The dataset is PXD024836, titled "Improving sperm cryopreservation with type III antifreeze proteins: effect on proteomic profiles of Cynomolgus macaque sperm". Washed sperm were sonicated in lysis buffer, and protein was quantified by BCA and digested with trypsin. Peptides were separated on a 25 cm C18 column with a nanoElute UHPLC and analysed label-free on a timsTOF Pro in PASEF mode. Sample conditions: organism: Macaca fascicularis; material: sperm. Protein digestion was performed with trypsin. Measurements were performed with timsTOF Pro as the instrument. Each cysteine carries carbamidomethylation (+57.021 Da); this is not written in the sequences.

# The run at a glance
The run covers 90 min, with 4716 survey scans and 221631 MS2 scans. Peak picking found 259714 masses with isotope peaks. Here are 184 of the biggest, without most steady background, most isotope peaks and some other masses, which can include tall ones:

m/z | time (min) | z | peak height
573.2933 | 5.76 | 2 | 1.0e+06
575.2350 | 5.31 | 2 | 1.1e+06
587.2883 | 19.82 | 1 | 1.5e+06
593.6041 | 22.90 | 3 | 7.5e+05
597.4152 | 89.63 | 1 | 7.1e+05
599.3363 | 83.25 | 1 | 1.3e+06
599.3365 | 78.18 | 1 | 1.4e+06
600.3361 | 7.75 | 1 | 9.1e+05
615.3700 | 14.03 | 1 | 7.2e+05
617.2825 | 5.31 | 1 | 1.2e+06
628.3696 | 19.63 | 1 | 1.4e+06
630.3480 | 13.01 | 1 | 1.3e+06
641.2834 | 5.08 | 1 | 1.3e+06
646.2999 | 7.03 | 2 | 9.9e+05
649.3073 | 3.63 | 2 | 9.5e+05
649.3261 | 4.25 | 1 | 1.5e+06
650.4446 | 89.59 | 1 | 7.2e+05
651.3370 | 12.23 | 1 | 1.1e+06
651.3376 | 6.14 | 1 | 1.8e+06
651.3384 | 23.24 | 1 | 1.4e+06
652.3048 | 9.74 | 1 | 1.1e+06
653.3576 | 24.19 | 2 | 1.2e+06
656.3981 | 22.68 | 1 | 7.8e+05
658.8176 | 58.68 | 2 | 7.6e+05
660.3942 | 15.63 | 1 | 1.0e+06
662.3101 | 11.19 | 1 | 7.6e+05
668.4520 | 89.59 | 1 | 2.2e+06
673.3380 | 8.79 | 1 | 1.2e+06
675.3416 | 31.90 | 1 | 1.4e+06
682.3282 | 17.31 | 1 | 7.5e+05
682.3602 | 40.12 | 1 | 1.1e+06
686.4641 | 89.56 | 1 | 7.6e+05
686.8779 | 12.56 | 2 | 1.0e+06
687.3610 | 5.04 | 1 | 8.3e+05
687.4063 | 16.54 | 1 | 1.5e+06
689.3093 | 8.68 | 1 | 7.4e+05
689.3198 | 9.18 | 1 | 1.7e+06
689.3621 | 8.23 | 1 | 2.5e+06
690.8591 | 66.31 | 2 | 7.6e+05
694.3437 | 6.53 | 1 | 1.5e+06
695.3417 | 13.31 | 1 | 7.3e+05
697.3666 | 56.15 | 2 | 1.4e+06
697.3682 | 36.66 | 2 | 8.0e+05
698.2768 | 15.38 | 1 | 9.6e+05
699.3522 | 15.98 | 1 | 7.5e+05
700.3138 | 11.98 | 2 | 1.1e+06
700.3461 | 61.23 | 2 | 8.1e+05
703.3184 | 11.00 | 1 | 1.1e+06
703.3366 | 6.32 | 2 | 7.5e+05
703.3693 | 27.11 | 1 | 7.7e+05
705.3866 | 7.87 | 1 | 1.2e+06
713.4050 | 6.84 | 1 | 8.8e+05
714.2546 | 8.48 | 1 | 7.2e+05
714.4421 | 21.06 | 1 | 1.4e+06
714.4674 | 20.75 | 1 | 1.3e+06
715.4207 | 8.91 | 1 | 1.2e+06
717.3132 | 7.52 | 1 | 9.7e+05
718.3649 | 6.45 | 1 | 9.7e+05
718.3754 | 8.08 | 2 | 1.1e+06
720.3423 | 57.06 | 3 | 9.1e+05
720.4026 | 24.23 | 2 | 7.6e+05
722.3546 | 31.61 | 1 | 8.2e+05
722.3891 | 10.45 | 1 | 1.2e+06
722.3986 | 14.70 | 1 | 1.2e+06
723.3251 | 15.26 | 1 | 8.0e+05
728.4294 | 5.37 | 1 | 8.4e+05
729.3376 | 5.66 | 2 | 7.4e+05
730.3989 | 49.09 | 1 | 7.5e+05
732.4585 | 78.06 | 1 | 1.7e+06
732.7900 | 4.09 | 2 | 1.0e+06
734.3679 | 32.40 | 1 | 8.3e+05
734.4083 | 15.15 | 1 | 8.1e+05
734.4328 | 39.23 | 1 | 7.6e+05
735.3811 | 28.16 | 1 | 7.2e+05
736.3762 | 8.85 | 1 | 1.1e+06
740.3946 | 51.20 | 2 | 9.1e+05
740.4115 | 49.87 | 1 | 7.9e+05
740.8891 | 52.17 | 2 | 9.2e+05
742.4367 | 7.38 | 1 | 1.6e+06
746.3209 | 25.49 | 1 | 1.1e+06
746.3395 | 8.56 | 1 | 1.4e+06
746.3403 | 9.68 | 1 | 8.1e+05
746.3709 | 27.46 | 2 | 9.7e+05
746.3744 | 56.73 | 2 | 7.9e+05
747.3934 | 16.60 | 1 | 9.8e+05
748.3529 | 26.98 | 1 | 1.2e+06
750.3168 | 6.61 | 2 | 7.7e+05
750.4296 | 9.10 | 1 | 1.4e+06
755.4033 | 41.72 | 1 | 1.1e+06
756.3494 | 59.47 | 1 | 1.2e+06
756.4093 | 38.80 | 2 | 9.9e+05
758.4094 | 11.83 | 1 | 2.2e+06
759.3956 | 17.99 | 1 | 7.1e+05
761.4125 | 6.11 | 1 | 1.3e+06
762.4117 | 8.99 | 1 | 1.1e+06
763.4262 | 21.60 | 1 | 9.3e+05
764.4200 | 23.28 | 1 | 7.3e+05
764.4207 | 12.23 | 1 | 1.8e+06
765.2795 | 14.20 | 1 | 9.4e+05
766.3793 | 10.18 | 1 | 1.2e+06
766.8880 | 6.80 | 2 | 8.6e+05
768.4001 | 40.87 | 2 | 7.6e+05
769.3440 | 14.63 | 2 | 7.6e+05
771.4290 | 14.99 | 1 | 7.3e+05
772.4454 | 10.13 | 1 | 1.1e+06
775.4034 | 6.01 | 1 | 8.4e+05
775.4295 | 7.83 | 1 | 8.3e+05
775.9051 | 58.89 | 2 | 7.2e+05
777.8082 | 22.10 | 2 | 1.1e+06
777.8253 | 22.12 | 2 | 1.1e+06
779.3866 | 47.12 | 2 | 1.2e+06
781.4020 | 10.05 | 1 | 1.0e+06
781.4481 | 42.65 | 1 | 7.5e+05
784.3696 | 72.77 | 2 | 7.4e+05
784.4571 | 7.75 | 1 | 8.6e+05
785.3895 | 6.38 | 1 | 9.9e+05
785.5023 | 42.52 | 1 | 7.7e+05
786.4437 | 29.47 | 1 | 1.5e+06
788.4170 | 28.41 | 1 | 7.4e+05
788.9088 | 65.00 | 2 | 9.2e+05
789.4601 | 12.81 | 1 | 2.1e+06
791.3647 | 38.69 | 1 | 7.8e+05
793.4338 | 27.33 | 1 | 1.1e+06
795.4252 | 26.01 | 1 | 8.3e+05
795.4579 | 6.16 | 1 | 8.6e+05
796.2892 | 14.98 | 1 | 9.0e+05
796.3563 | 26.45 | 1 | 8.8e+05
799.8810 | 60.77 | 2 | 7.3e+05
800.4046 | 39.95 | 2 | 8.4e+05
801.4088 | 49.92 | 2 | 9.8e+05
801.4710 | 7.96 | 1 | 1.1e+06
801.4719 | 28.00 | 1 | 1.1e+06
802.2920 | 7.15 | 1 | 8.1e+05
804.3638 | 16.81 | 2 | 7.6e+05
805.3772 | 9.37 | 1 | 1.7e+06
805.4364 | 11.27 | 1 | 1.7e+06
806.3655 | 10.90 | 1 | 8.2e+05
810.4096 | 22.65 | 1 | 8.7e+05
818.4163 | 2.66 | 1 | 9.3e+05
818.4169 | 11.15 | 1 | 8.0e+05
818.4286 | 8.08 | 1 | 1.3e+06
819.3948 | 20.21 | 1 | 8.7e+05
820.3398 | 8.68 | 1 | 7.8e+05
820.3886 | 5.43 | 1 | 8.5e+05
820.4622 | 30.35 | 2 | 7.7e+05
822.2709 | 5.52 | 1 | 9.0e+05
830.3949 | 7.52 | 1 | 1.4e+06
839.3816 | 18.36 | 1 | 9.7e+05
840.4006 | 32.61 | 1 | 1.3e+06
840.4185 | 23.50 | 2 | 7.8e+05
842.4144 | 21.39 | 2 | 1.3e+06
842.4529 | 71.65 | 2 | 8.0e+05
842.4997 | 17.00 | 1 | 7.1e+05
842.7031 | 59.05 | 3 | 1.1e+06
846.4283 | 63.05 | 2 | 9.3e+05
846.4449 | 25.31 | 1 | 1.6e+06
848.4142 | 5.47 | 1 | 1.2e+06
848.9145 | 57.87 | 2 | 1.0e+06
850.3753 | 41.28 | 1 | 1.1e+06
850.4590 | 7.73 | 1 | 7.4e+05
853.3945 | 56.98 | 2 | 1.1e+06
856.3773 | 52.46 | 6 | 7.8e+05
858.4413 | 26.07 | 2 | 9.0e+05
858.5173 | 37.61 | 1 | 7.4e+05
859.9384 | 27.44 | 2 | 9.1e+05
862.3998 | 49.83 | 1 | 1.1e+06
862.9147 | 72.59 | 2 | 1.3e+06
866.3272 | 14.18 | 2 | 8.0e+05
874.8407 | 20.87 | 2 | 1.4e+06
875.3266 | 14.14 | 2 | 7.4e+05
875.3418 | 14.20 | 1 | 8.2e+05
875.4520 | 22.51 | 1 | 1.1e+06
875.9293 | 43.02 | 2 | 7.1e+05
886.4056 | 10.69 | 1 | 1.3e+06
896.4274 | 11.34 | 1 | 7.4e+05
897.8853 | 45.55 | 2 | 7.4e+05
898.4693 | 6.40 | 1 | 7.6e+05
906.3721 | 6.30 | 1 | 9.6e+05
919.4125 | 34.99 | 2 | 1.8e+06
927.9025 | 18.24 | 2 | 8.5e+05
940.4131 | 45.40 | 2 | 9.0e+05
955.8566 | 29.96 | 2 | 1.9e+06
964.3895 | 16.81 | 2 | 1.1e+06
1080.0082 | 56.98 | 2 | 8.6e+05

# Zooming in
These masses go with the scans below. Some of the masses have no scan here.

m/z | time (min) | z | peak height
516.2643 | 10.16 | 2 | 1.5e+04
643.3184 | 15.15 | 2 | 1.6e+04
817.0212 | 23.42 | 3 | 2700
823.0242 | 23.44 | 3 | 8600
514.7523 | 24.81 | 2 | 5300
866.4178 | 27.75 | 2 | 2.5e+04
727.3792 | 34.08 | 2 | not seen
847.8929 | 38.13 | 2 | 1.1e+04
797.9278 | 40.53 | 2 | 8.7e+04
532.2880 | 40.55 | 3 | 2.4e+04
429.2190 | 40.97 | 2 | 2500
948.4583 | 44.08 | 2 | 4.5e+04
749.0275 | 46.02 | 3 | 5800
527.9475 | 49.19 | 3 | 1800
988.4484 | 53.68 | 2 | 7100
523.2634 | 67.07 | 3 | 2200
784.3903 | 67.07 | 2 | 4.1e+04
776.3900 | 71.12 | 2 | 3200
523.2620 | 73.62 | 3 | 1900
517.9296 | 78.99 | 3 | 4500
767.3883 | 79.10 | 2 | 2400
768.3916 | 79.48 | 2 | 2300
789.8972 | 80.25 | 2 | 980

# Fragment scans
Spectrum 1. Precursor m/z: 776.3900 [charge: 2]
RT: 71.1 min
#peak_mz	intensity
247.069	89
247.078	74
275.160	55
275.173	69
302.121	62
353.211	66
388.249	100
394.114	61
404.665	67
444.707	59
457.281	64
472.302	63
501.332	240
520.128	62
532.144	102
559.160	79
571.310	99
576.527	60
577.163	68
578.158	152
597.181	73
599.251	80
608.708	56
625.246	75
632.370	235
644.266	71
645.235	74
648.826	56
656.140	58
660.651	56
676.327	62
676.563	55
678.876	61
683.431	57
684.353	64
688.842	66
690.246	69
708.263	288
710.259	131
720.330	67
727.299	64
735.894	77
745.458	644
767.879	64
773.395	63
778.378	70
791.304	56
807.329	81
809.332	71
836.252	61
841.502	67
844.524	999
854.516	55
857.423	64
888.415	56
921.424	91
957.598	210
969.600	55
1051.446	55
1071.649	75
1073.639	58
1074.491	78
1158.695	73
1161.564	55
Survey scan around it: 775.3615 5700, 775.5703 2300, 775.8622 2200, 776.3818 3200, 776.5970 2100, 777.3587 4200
Peak labels: 275.173 y_2 +QK | 388.249 y_3 +I | 501.332 y_4 +L | 632.370 y_5 +M | 745.458 y_6 +L | 844.524 y_7 +V | 957.598 y_8 +I | 1071.649 y_9 +N | 1158.695 y_10 +S | 247.078 b_2 +MD | 394.114 b_3 +M(ox) | 708.263 b_6 +SNI | 807.329 b_7 +V | 1051.446 b_9 +LM | 577.163 b_5-18 | 578.158 b_5-17 | 644.266 b_6-64 | 690.246 b_6-18 | 767.879 prec-17^2 | 457.281 int(IVLM)
First choice: MDM(ox)SNIVLMLIQK (0.65); alternatively M(ox)DMSNIVLMLIQK (0.35)

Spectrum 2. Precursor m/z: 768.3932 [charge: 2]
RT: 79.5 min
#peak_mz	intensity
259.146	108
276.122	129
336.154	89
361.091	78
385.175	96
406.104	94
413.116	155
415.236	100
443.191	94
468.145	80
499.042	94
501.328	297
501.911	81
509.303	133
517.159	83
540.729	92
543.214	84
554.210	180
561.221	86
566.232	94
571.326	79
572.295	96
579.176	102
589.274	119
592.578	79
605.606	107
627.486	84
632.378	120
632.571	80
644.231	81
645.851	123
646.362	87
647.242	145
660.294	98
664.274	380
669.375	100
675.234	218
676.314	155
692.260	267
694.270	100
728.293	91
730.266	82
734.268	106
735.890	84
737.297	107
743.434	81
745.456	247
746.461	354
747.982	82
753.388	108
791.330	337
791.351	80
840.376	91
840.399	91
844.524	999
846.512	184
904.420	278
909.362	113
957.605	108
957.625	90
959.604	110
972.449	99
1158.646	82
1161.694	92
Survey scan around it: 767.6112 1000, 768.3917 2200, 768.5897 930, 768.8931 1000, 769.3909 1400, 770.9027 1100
Peak labels: 501.328 y_4 | 632.378 y_5 +M | 745.456 y_6 +L | 844.524 y_7 +V | 957.625 y_8 +I | 579.176 b_5 | 692.260 b_6 +I | 791.351 b_7 +V | 904.420 b_8 +L | 571.326 y_10-17^2 | 675.234 b_6-17 | 664.274 a_6
First choice: MDMSNIVLMLIQK (0.90)

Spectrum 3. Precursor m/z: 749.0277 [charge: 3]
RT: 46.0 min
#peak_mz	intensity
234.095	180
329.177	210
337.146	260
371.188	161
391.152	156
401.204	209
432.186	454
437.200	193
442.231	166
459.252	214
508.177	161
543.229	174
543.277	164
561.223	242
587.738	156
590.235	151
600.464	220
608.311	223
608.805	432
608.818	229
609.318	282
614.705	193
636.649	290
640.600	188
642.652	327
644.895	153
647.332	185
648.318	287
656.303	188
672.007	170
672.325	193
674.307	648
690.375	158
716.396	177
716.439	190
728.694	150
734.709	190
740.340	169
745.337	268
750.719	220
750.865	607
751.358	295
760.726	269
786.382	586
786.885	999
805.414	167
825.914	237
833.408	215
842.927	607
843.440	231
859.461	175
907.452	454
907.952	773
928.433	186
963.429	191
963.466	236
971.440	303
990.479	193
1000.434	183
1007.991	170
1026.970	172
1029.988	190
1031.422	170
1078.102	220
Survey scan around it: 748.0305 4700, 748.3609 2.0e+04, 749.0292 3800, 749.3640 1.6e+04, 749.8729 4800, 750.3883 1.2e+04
Peak labels: 609.318 y_5 | 859.461 y_7 +HL | 608.311 y_11^2 | 750.865 y_14^2 +N(deam)GI | 786.382 y_15^2 +A | 842.927 y_16^2 +L | 907.452 y_17^2 +E | 432.186 b_4 | 561.223 b_5 +E | 674.307 b_6 +L | 745.337 b_7 +A | 656.303 b_6-18 | 1026.970 b_20-18^2 | 371.188 int(QEL) | 786.885 y_15^2 13C | 907.952 y_17^2 13C
First choice: MTAQELAN(deam)GIPDSGHLYASIR (0.40)

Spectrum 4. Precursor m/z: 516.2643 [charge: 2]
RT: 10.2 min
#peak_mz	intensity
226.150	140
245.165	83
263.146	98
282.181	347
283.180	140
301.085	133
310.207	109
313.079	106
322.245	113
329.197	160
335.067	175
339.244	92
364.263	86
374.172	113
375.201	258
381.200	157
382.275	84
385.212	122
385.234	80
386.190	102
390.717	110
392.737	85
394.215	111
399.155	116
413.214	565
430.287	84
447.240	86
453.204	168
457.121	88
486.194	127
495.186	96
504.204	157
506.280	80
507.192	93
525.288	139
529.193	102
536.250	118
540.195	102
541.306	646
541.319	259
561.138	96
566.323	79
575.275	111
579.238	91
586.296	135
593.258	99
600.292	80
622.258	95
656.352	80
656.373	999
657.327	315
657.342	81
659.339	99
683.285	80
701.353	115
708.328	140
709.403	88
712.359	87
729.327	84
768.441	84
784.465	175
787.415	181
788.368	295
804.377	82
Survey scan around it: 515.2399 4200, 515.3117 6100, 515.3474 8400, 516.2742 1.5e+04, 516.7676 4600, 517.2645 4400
Peak labels: 375.201 y_3 +MPK | 656.373 y_6 +PLA | 784.465 y_7 +K | 392.737 y_7^2 | 586.296 b_5 | 657.342 b_6 +A | 788.368 b_7 +M | 226.150 y_2-18 | 282.181 int(PLA) | 413.214 int(PLAM)
First choice: SCKPLAMPK (0.98)

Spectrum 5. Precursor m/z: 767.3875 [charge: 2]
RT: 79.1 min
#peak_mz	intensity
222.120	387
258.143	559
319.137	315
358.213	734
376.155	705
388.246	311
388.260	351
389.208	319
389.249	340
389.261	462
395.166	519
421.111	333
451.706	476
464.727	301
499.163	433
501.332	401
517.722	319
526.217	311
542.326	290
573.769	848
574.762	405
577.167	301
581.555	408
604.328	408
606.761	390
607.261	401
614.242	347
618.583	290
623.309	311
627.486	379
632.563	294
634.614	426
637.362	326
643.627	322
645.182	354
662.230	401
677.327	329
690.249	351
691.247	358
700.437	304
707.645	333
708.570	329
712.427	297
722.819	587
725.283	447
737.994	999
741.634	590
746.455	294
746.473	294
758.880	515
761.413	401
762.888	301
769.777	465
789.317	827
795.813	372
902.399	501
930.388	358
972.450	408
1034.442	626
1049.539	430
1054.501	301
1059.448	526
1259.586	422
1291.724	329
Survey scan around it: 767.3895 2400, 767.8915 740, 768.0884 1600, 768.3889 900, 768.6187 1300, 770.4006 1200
Peak labels: 501.332 y_4 | 577.167 b_5 | 690.249 b_6 +I | 789.317 b_7 +V | 902.399 b_8 +L | 258.143 y_2-17
First choice: MD(-h2o)M(ox)SNIVLMLIQK (0.15); alternatively M(ox)DMS(-h2o)NIVLMLIQK (0.10); alternatively M(ox)D(-h2o)MSNIVLMLIQK (0.10)

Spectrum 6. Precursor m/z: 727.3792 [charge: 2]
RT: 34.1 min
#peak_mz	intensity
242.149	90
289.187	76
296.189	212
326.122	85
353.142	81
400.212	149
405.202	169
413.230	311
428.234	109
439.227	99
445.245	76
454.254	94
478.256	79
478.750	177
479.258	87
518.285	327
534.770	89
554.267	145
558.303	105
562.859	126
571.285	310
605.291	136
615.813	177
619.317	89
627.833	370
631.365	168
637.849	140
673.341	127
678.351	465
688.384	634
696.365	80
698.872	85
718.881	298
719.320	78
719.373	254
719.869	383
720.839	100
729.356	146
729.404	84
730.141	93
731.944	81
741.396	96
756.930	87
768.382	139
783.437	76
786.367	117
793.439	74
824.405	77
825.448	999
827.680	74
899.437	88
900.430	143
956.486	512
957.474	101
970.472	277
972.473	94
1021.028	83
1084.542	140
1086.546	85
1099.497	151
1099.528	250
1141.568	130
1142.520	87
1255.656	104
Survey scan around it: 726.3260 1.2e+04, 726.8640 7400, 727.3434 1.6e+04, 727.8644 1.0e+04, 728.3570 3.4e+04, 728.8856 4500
Peak labels: 786.367 y_7 | 899.437 y_8 +L | 970.472 y_9 +A | 1099.528 y_10 +E | 242.149 b_3 +VAA
First choice: VAAIEALN(-nh3)DGELQK (0.20); alternatively VAAIEALNDGELQ(-nh3)K (0.10)

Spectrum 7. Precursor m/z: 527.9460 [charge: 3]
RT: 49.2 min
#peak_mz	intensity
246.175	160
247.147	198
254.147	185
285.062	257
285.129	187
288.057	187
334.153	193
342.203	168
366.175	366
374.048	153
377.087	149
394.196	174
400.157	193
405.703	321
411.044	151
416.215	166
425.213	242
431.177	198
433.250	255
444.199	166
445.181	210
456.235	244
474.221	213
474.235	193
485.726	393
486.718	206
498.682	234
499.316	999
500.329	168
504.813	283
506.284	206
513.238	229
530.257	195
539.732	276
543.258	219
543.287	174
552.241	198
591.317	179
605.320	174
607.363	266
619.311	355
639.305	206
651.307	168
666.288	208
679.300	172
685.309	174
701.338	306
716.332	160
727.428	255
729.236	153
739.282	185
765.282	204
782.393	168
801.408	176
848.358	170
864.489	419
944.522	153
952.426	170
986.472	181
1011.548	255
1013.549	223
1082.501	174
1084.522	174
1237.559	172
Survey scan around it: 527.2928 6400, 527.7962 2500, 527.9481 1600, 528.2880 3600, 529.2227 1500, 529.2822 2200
Peak labels: 499.316 y_5 | 727.428 y_7 +DI | 864.489 y_8 +H | 1011.548 y_9 +F | 506.284 y_9^2 | 485.726 b_9^2 | 619.311 b_12^2 +IPG | 952.426 b_9-18 | 254.147 int(PGV) | 366.175 int(HDI) | 400.157 int(FHD)
First choice: PGTAMIFHDIPGVVK (0.70)

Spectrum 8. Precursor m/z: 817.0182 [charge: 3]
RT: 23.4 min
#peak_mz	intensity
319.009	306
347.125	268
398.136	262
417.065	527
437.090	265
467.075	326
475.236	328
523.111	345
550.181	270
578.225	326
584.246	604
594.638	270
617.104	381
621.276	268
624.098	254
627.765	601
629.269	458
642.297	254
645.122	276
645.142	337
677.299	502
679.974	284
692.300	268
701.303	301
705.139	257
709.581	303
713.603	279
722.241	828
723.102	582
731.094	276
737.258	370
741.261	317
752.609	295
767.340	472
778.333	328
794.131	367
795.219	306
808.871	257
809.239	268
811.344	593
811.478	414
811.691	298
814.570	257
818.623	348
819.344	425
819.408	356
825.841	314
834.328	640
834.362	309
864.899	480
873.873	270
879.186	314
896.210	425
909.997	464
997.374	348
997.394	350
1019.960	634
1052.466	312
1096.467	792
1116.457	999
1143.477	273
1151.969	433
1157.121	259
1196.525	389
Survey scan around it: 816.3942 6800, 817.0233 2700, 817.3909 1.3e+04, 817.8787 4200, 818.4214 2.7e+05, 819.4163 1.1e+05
Peak labels: 475.236 y_5 | 584.246 y_10^2 | 627.765 y_11^2 +S | 677.299 y_12^2 +V | 864.899 y_15^2 +LYV | 834.328 b_8 | 997.394 b_9 +Y | 1096.467 b_10 +V | 767.340 b_14^2 | 1116.457 b_20^2 | 1151.969 b_21^2 +A | 621.276 y_6-17 | 701.303 b_13-18^2 | 1143.477 b_21-17^2 | 811.344 prec-17^3
First choice: (pyro)-EGNEGHDLYVVSHNDYYAGEAK (0.35)

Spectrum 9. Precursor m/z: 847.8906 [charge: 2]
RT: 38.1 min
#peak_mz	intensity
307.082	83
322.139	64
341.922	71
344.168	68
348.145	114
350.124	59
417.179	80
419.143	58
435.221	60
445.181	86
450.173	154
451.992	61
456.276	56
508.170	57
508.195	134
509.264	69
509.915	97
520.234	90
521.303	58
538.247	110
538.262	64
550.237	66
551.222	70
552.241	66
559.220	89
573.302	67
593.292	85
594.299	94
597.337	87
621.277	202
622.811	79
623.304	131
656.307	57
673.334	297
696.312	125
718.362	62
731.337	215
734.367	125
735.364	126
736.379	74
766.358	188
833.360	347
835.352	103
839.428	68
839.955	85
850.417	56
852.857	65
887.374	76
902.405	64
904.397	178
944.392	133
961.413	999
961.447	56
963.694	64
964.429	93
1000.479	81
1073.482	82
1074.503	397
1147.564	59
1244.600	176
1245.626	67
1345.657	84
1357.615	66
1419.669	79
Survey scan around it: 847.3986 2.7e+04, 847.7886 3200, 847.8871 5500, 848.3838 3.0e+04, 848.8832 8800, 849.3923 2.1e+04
Peak labels: 450.173 y_3 +CDR | 696.312 y_5 +FV | 833.360 y_6 +H | 904.397 y_7 +A | 961.447 y_8 +G | 1074.503 y_9 +L | 594.299 y_10^2 +L | 1244.600 y_11 +G | 622.811 y_11^2 | 1345.657 y_12 +T | 673.334 y_12^2 | 766.358 y_14^2 +AD | 508.195 b_5 | 621.277 b_6 +L | 734.367 b_7 +L | 1245.626 b_12 | 623.304 b_12^2 | 887.374 y_7-17 | 944.392 y_8-17 | 322.139 a_3 | 593.292 a_6
First choice: YADTGLLGAHFVCDR (0.99)

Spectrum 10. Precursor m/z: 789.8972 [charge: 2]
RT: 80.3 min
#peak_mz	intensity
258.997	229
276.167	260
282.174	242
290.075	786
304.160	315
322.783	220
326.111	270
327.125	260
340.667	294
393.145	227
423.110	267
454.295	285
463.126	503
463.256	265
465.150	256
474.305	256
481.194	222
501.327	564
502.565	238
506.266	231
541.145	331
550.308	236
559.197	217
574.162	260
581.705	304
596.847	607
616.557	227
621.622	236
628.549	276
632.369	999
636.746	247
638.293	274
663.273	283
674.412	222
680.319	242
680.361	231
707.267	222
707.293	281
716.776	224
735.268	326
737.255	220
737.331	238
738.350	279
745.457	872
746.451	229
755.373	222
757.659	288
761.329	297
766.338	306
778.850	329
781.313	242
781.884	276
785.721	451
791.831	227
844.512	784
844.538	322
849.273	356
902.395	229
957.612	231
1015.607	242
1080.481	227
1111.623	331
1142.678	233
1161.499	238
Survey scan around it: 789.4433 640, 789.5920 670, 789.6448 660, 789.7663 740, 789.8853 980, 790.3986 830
Peak labels: 501.327 y_4 | 632.369 y_5 +M | 745.457 y_6 +L | 844.538 y_7 +V | 957.612 y_8 +I | 290.075 b_2 +(carb)-MD | 735.268 b_6
First choice: (carb)-MDMSNIVLMLIQK (0.40)

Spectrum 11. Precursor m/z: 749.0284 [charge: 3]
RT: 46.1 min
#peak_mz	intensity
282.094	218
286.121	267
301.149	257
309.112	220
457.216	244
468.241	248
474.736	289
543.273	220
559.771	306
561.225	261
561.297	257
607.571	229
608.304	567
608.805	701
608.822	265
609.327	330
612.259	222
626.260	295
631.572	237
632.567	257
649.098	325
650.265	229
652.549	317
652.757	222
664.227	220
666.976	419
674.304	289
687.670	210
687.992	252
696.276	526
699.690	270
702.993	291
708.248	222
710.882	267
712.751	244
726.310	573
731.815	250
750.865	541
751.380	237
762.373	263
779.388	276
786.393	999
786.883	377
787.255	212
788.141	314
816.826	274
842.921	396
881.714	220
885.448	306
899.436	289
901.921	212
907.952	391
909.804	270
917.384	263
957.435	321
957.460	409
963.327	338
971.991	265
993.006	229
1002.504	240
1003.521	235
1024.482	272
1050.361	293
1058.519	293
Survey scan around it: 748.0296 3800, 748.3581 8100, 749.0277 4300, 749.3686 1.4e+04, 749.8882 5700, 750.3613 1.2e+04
Peak labels: 609.327 y_5 | 1003.521 y_9 | 559.771 y_10^2 +D | 608.304 y_11^2 +P | 750.865 y_14^2 +N(deam)GI | 786.393 y_15^2 +A | 842.921 y_16^2 +L | 561.225 b_5 | 674.304 b_6 +L | 917.384 b_9 +AN(deam)G | 286.121 b_3-18 | 608.805 y_11^2 13C
First choice: MTAQELAN(deam)GIPDSGHLYASIR (0.85)

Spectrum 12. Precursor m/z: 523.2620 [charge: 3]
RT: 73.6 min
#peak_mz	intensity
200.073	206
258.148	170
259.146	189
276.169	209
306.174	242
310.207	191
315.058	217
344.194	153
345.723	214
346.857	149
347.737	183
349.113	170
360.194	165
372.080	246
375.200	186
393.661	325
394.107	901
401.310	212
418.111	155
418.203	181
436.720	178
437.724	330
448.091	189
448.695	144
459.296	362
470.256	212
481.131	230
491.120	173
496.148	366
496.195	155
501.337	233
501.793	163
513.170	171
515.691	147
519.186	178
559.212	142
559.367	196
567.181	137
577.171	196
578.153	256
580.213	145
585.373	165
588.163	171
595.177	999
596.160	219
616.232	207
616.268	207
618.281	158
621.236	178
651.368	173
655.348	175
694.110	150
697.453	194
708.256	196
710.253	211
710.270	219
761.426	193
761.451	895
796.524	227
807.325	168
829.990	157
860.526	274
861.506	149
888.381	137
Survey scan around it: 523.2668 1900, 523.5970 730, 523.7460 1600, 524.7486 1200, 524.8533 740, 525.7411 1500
Peak labels: 501.337 y_4 | 761.451 y_6 +LM(ox) | 860.526 y_7 +V | 394.107 b_3 +M(ox)DM | 481.131 b_4 +S | 595.177 b_5 +N | 708.256 b_6 +I | 807.325 b_7 +V | 258.148 y_2-17 | 697.453 y_6-64 | 796.524 y_7-64 | 577.171 b_5-18 | 578.153 b_5-17 | 567.181 a_5 | 360.194 int(VLM(ox))
First choice: M(ox)DMSNIVLM(ox)LIQK (0.50); alternatively MDM(ox)SNIVLM(ox)LIQK (0.35)

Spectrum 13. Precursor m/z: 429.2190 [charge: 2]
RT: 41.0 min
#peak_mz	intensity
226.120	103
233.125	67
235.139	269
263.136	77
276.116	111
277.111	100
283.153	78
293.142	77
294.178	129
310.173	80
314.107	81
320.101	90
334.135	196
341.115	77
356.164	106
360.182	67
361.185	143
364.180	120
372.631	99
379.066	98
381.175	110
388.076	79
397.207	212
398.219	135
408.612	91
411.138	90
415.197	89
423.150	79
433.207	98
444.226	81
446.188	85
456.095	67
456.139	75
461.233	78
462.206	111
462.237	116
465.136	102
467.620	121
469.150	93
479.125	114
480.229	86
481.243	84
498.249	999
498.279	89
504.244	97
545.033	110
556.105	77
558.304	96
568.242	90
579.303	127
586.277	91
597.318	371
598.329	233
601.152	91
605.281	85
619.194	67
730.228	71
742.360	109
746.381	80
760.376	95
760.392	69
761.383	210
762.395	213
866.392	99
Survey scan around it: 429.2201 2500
Peak labels: 310.173 y_2 +YK | 397.207 y_3 +S | 498.249 y_4 +T | 597.318 y_5 +V | 760.392 y_6 +Y | 360.182 b_3 +PYV | 461.233 b_4 +T | 293.142 y_2-17 | 579.303 y_5-18 | 742.360 y_6-18 | 233.125 a_2 | 364.180 int(YVT)
First choice: PYVTSYK (0.98)

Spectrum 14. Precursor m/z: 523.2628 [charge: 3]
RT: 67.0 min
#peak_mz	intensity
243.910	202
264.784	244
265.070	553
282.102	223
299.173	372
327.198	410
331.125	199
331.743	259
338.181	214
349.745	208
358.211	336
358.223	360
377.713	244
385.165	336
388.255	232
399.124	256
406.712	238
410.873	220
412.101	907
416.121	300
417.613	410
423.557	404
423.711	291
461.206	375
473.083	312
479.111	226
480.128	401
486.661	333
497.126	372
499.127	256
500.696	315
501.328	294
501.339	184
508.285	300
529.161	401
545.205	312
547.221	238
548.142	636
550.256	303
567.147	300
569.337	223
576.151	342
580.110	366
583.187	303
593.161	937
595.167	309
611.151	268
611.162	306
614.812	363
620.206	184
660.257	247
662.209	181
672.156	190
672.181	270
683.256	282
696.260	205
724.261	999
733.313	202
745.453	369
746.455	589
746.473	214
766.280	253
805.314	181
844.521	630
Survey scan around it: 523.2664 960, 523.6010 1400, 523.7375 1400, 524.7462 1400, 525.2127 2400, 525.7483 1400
Compared with scan 2, the neutral mass is about 31.99 Da heavier. The peaks in common include that scan's y_4, y_6 and y_7. Shifted by that mass: scan 2's b_6 to 724.261.
Peak labels: 388.255 y_3 +IQK | 501.339 y_4 +L | 745.453 y_6 +LM | 844.521 y_7 +V | 724.261 b_6 | 593.161 b_5-18 | 805.314 b_7-18
First choice: M(ox)DM(ox)SNIVLMLIQK (0.90)

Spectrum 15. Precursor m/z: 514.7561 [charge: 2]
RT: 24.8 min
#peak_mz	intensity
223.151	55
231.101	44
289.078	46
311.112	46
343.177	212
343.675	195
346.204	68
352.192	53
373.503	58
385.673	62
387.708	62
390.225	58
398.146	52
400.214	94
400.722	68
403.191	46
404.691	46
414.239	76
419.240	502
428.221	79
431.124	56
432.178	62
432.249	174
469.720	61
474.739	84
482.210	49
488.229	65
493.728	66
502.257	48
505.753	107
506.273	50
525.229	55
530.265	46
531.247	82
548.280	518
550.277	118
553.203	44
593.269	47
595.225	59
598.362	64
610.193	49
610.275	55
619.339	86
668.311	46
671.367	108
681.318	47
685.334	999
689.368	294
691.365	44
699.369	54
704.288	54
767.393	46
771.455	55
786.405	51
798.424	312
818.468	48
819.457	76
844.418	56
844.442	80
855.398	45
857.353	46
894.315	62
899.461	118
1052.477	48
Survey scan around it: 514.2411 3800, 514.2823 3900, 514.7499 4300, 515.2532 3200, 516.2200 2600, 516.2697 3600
Peak labels: 419.240 y_3 +MLR | 548.280 y_4 +E | 685.334 y_5 +H | 343.177 y_5^2 | 798.424 y_6 +L | 899.461 y_7 +T | 231.101 b_2 +ET | 610.275 b_5 +LHE | 530.265 y_4-18 | 531.247 y_4-17 | 668.311 y_5-17 | 505.753 prec-18^2 | 352.192 int(TLH) | 398.146 int(HEM)
First choice: ETLHEMLR (0.99)

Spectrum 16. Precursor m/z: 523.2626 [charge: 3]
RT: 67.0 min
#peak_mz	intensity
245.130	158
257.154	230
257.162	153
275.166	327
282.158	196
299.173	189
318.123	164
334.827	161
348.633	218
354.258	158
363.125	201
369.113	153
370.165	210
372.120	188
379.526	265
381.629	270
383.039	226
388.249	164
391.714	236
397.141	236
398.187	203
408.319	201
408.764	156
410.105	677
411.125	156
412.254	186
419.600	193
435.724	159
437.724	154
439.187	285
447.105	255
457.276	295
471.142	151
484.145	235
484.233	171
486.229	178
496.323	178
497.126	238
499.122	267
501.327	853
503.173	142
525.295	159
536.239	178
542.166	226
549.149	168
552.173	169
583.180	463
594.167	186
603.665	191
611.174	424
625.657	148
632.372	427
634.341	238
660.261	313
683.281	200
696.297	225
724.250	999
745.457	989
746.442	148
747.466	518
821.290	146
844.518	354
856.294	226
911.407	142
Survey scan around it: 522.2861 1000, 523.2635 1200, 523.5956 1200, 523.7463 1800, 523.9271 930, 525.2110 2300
Same precursor as scan 14 and at about the same time. Recurring here: that scan's b_6, y_3, y_4, y_6 and y_7.
Peak labels: 275.166 y_2 +QK | 388.249 y_3 +I | 501.327 y_4 +L | 632.372 y_5 +M | 745.457 y_6 +L | 844.518 y_7 +V | 410.105 b_3 +M(ox)DM(ox) | 497.126 b_4 +S | 611.174 b_5 +N | 724.250 b_6 +I | 660.261 b_6-64 | 583.180 a_5 | 457.276 int(IVLM)
First choice: M(ox)DM(ox)SNIVLMLIQK (0.99)

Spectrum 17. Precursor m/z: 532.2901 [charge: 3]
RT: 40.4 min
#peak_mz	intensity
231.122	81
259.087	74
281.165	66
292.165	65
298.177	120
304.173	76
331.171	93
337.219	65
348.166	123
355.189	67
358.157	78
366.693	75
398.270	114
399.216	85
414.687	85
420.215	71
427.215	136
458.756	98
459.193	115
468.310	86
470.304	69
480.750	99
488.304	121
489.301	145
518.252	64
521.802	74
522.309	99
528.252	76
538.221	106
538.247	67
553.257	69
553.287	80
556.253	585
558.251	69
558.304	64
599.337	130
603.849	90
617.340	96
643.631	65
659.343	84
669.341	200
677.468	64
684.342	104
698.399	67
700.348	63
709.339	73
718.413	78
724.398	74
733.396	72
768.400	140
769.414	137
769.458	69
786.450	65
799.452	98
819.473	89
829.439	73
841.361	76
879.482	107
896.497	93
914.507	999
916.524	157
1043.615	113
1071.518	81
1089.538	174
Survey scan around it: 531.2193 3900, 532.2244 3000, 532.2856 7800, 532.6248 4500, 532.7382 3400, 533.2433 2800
Peak labels: 488.304 y_4 | 617.340 y_5 +E | 914.507 y_8 +PTV | 521.802 y_9^2 +K | 724.398 y_12^2 +LEY | 553.257 b_4 | 599.337 y_5-18 | 698.399 y_6-18 | 799.452 y_7-18 | 896.497 y_8-18 | 659.343 y_11-17^2 | 480.750 b_8-18^2 | 1089.538 b_9-18 | 358.157 int(VEE) | 427.215 int(PTVE) | 518.252 int(EYKP) | 556.253 int(PTVEE)
First choice: FLEYKPTVEEIVK (0.90)

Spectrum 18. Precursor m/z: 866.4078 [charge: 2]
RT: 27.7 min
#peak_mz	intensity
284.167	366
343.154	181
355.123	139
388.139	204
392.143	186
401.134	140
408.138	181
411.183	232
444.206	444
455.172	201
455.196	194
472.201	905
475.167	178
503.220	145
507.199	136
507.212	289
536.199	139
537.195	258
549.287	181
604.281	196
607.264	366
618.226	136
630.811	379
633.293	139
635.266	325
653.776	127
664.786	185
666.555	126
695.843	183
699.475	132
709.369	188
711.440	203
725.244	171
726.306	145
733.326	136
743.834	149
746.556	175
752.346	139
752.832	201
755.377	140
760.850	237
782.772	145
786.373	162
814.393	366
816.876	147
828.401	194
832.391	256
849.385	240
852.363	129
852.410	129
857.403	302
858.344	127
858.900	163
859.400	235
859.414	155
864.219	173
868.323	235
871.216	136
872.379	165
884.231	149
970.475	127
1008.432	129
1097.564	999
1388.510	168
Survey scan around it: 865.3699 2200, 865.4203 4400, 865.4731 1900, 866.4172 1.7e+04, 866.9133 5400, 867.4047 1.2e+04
Peak labels: 284.167 y_2 +HK | 1097.564 y_9 | 549.287 y_9^2 | 630.811 y_10^2 +Y | 816.876 y_13^2 +QDE | 343.154 b_3 +VQD | 472.201 b_4 +E | 635.266 b_5 +Y | 743.834 y_12-18^2 | 455.172 b_4-17 | 618.226 b_5-17 | 444.206 a_4 | 607.264 a_5 | 857.403 prec-18^2 | 408.138 int(DEY)
First choice: VQDEYPQFQEALHK (0.90)

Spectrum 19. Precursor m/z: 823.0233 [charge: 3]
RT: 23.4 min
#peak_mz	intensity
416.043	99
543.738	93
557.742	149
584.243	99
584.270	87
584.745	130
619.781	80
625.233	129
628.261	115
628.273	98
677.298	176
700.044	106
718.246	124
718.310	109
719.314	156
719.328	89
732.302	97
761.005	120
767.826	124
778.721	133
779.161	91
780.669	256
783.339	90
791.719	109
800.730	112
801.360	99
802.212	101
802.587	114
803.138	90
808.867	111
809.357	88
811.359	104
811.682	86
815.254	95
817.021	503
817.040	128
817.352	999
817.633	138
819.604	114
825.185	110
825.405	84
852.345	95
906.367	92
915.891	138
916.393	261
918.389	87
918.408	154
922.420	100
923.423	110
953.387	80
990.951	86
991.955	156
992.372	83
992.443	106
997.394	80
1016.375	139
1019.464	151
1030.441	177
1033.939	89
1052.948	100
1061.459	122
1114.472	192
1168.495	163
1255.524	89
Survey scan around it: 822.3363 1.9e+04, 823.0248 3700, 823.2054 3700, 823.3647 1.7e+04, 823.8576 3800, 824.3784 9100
Peak labels: 801.360 y_7 | 916.393 y_8 +D | 1030.441 y_9 +N | 584.243 y_10^2 +H | 677.298 y_12^2 +VS | 922.420 y_16^2 | 990.951 y_17^2 +H | 1019.464 y_18^2 +G | 761.005 y_20^3 +NE | 852.345 b_8 | 1114.472 b_10 +YV | 557.742 b_10^2 | 719.328 b_13^2 +VSH | 718.310 y_13-17^2 | 997.394 b_9-18 | 767.826 b_14-17^2 | 906.367 b_16-18^2 | 817.021 prec-18^3 | 817.352 prec-17^3 | 584.745 y_10^2 13C
First choice: EGNEGHDLYVVSHNDYYAGEAK (0.90)

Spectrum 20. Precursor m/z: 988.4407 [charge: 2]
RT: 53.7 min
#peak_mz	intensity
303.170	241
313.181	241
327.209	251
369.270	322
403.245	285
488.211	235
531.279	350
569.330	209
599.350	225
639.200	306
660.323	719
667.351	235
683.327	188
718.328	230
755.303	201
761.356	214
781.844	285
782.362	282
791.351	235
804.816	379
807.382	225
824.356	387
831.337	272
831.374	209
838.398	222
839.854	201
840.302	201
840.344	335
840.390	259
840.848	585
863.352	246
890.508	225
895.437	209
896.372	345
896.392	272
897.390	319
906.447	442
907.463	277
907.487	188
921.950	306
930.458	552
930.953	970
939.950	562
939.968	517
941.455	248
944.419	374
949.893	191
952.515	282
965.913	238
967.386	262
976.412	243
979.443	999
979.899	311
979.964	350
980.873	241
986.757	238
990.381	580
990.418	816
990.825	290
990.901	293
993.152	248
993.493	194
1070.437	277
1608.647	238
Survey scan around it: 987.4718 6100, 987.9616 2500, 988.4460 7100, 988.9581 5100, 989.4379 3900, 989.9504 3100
Peak labels: 531.279 y_4 | 660.323 y_5 +E | 993.493 y_8 +SVF | 839.854 y_15^2 | 896.392 y_16^2 +L | 896.372 b_9 | 1070.437 b_11 +SS | 683.327 y_12-98^2 | 831.337 y_15-17^2 | 944.419 y_17-17^2 | 979.443 prec-18^2
First choice: AILAGSTS(ph)DSSVFEEVQR (0.45); alternatively AILAGSTSDS(ph)SVFEEVQR (0.10); alternatively AILAGST(ph)SDSSVFEEVQR (0.10); alternatively AILAGS(ph)TSDSSVFEEVQR (0.10)

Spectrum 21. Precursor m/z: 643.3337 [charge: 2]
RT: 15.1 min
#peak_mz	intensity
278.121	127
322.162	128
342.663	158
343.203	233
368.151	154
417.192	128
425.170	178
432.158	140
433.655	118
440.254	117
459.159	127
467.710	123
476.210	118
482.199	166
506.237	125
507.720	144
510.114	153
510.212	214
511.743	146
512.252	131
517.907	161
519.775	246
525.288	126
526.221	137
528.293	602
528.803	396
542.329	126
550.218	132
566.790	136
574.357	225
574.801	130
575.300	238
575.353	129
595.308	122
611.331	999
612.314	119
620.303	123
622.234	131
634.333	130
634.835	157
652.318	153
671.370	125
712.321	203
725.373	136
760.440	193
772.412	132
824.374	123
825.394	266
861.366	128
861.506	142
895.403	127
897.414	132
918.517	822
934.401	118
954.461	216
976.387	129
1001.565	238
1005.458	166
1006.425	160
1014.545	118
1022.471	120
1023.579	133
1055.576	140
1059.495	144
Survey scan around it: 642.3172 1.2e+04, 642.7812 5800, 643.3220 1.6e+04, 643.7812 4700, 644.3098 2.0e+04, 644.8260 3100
Peak labels: 574.357 y_5 | 760.440 y_7 +SV | 861.506 y_8 +T | 918.517 y_9 +G | 1055.576 y_10 +H | 528.293 y_10^2 | 368.151 b_3 +TEH | 425.170 b_4 +G | 526.221 b_5 +T | 712.321 b_7 +SV | 825.394 b_8 +L | 519.775 y_10-17^2 | 1022.471 b_10-18 | 511.743 b_10-18^2 | 634.333 prec-18^2 | 634.835 prec-17^2
First choice: TEHGTSVLQSVK (0.99)

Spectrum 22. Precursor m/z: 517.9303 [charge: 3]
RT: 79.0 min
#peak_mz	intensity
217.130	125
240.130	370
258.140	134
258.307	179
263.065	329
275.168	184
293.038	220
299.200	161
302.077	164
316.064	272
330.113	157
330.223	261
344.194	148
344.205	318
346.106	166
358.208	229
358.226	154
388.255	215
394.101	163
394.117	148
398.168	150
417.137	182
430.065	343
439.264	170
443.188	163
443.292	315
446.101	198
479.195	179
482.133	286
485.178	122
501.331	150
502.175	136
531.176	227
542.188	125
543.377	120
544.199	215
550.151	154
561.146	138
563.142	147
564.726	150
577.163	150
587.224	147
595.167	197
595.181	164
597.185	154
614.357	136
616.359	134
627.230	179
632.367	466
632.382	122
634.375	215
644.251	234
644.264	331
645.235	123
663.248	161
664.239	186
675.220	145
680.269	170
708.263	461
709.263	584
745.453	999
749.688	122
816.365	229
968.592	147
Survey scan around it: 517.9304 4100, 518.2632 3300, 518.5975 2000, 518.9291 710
Relative to scan 16, the neutral mass is about 16.00 Da lighter. The peaks in common include scan 16's y_2, y_3, y_4, y_5 and y_6. Moved by the same mass: scan 16's b_3 to 394.117, b_5 to 595.181, b_6 to 708.263.
Peak labels: 275.168 y_2 +QK | 388.255 y_3 +I | 501.331 y_4 +L | 632.382 y_5 +M | 745.453 y_6 +L | 263.065 b_2 +M(ox)D | 394.117 b_3 +M | 595.181 b_5 +SN | 708.263 b_6 +I | 258.140 y_2-17 | 417.137 b_4-64 | 577.163 b_5-18 | 644.264 b_6-64 | 680.269 a_6 | 344.194 int(VLM)
First choice: M(ox)DMSNIVLMLIQK (0.80); alternatively MDM(ox)SNIVLMLIQK (0.15)

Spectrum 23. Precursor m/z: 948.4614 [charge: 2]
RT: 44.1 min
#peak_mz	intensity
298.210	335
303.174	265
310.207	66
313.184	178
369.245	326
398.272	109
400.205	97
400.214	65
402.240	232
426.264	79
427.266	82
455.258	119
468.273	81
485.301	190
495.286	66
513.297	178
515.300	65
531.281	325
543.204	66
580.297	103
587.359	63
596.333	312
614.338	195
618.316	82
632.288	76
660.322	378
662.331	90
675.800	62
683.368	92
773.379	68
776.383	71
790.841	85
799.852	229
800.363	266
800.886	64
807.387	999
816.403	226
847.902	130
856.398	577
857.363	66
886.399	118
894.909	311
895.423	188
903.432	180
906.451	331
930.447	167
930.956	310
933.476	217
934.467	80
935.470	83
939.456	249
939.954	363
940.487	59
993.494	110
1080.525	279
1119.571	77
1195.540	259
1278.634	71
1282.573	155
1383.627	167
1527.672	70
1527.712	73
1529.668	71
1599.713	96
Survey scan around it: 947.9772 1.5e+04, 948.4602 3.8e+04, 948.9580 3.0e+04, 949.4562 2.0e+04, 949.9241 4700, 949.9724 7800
Peak labels: 303.174 y_2 +QR | 402.240 y_3 +V | 531.281 y_4 +E | 660.322 y_5 +E | 807.387 y_6 +F | 906.451 y_7 +V | 993.494 y_8 +S | 1080.525 y_9 +S | 1195.540 y_10 +D | 1282.573 y_11 +S | 1383.627 y_12 +T | 1527.672 y_14 +GS | 799.852 y_15^2 +A | 856.398 y_16^2 +L | 298.210 b_3 +AIL | 369.245 b_4 +A | 426.264 b_5 +G | 513.297 b_6 +S | 614.338 b_7 +T | 816.403 b_9 +SD | 903.432 b_10 +S | 790.841 y_15-18^2 | 495.286 b_6-18 | 596.333 b_7-18 | 683.368 b_8-18 | 398.272 a_5 | 485.301 a_6 | 939.456 prec-18^2 | 939.954 prec-17^2
First choice: AILAGSTSDSSVFEEVQR (0.99)
Likely co-fragmented peptide: ALQAAYGTSVPSMTSAALR [z=2] - 313.184 b_3 | 455.258 b_5 | 618.316 b_6 | 776.383 b_8 | 933.476 y_9 | 1119.571 y_11

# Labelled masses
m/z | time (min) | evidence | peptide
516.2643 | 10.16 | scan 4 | SCKPLAMPK
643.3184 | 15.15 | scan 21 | TEHGTSVLQSVK
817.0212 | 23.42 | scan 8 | (pyro)-EGNEGHDLYVVSHNDYYAGEAK (only a guess)
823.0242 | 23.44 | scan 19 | EGNEGHDLYVVSHNDYYAGEAK
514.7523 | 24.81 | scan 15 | ETLHEMLR
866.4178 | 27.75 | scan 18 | VQDEYPQFQEALHK
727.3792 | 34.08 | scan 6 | VAAIEALN(-nh3)DGELQK (only a guess)
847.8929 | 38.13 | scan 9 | YADTGLLGAHFVCDR
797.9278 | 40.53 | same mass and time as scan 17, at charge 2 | FLEYKPTVEEIVK
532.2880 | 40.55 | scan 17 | FLEYKPTVEEIVK
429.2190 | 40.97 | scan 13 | PYVTSYK
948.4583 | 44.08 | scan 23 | AILAGSTSDSSVFEEVQR
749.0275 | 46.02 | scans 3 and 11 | MTAQELAN(deam)GIPDSGHLYASIR
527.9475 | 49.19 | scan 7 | PGTAMIFHDIPGVVK (uncertain)
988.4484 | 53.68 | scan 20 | AILAGSTS(ph)DSSVFEEVQR (only a guess)
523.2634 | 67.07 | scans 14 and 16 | M(ox)DM(ox)SNIVLMLIQK
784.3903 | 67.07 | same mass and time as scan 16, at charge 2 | M(ox)DM(ox)SNIVLMLIQK
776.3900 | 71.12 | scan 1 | MDM(ox)SNIVLMLIQK (site uncertain)
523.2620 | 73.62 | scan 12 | M(ox)DMSNIVLM(ox)LIQK (site uncertain)
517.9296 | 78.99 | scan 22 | M(ox)DMSNIVLMLIQK (site uncertain)
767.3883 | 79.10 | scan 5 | MD(-h2o)M(ox)SNIVLMLIQK (only a guess)
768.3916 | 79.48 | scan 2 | MDMSNIVLMLIQK
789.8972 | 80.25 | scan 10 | (carb)-MDMSNIVLMLIQK (only a guess)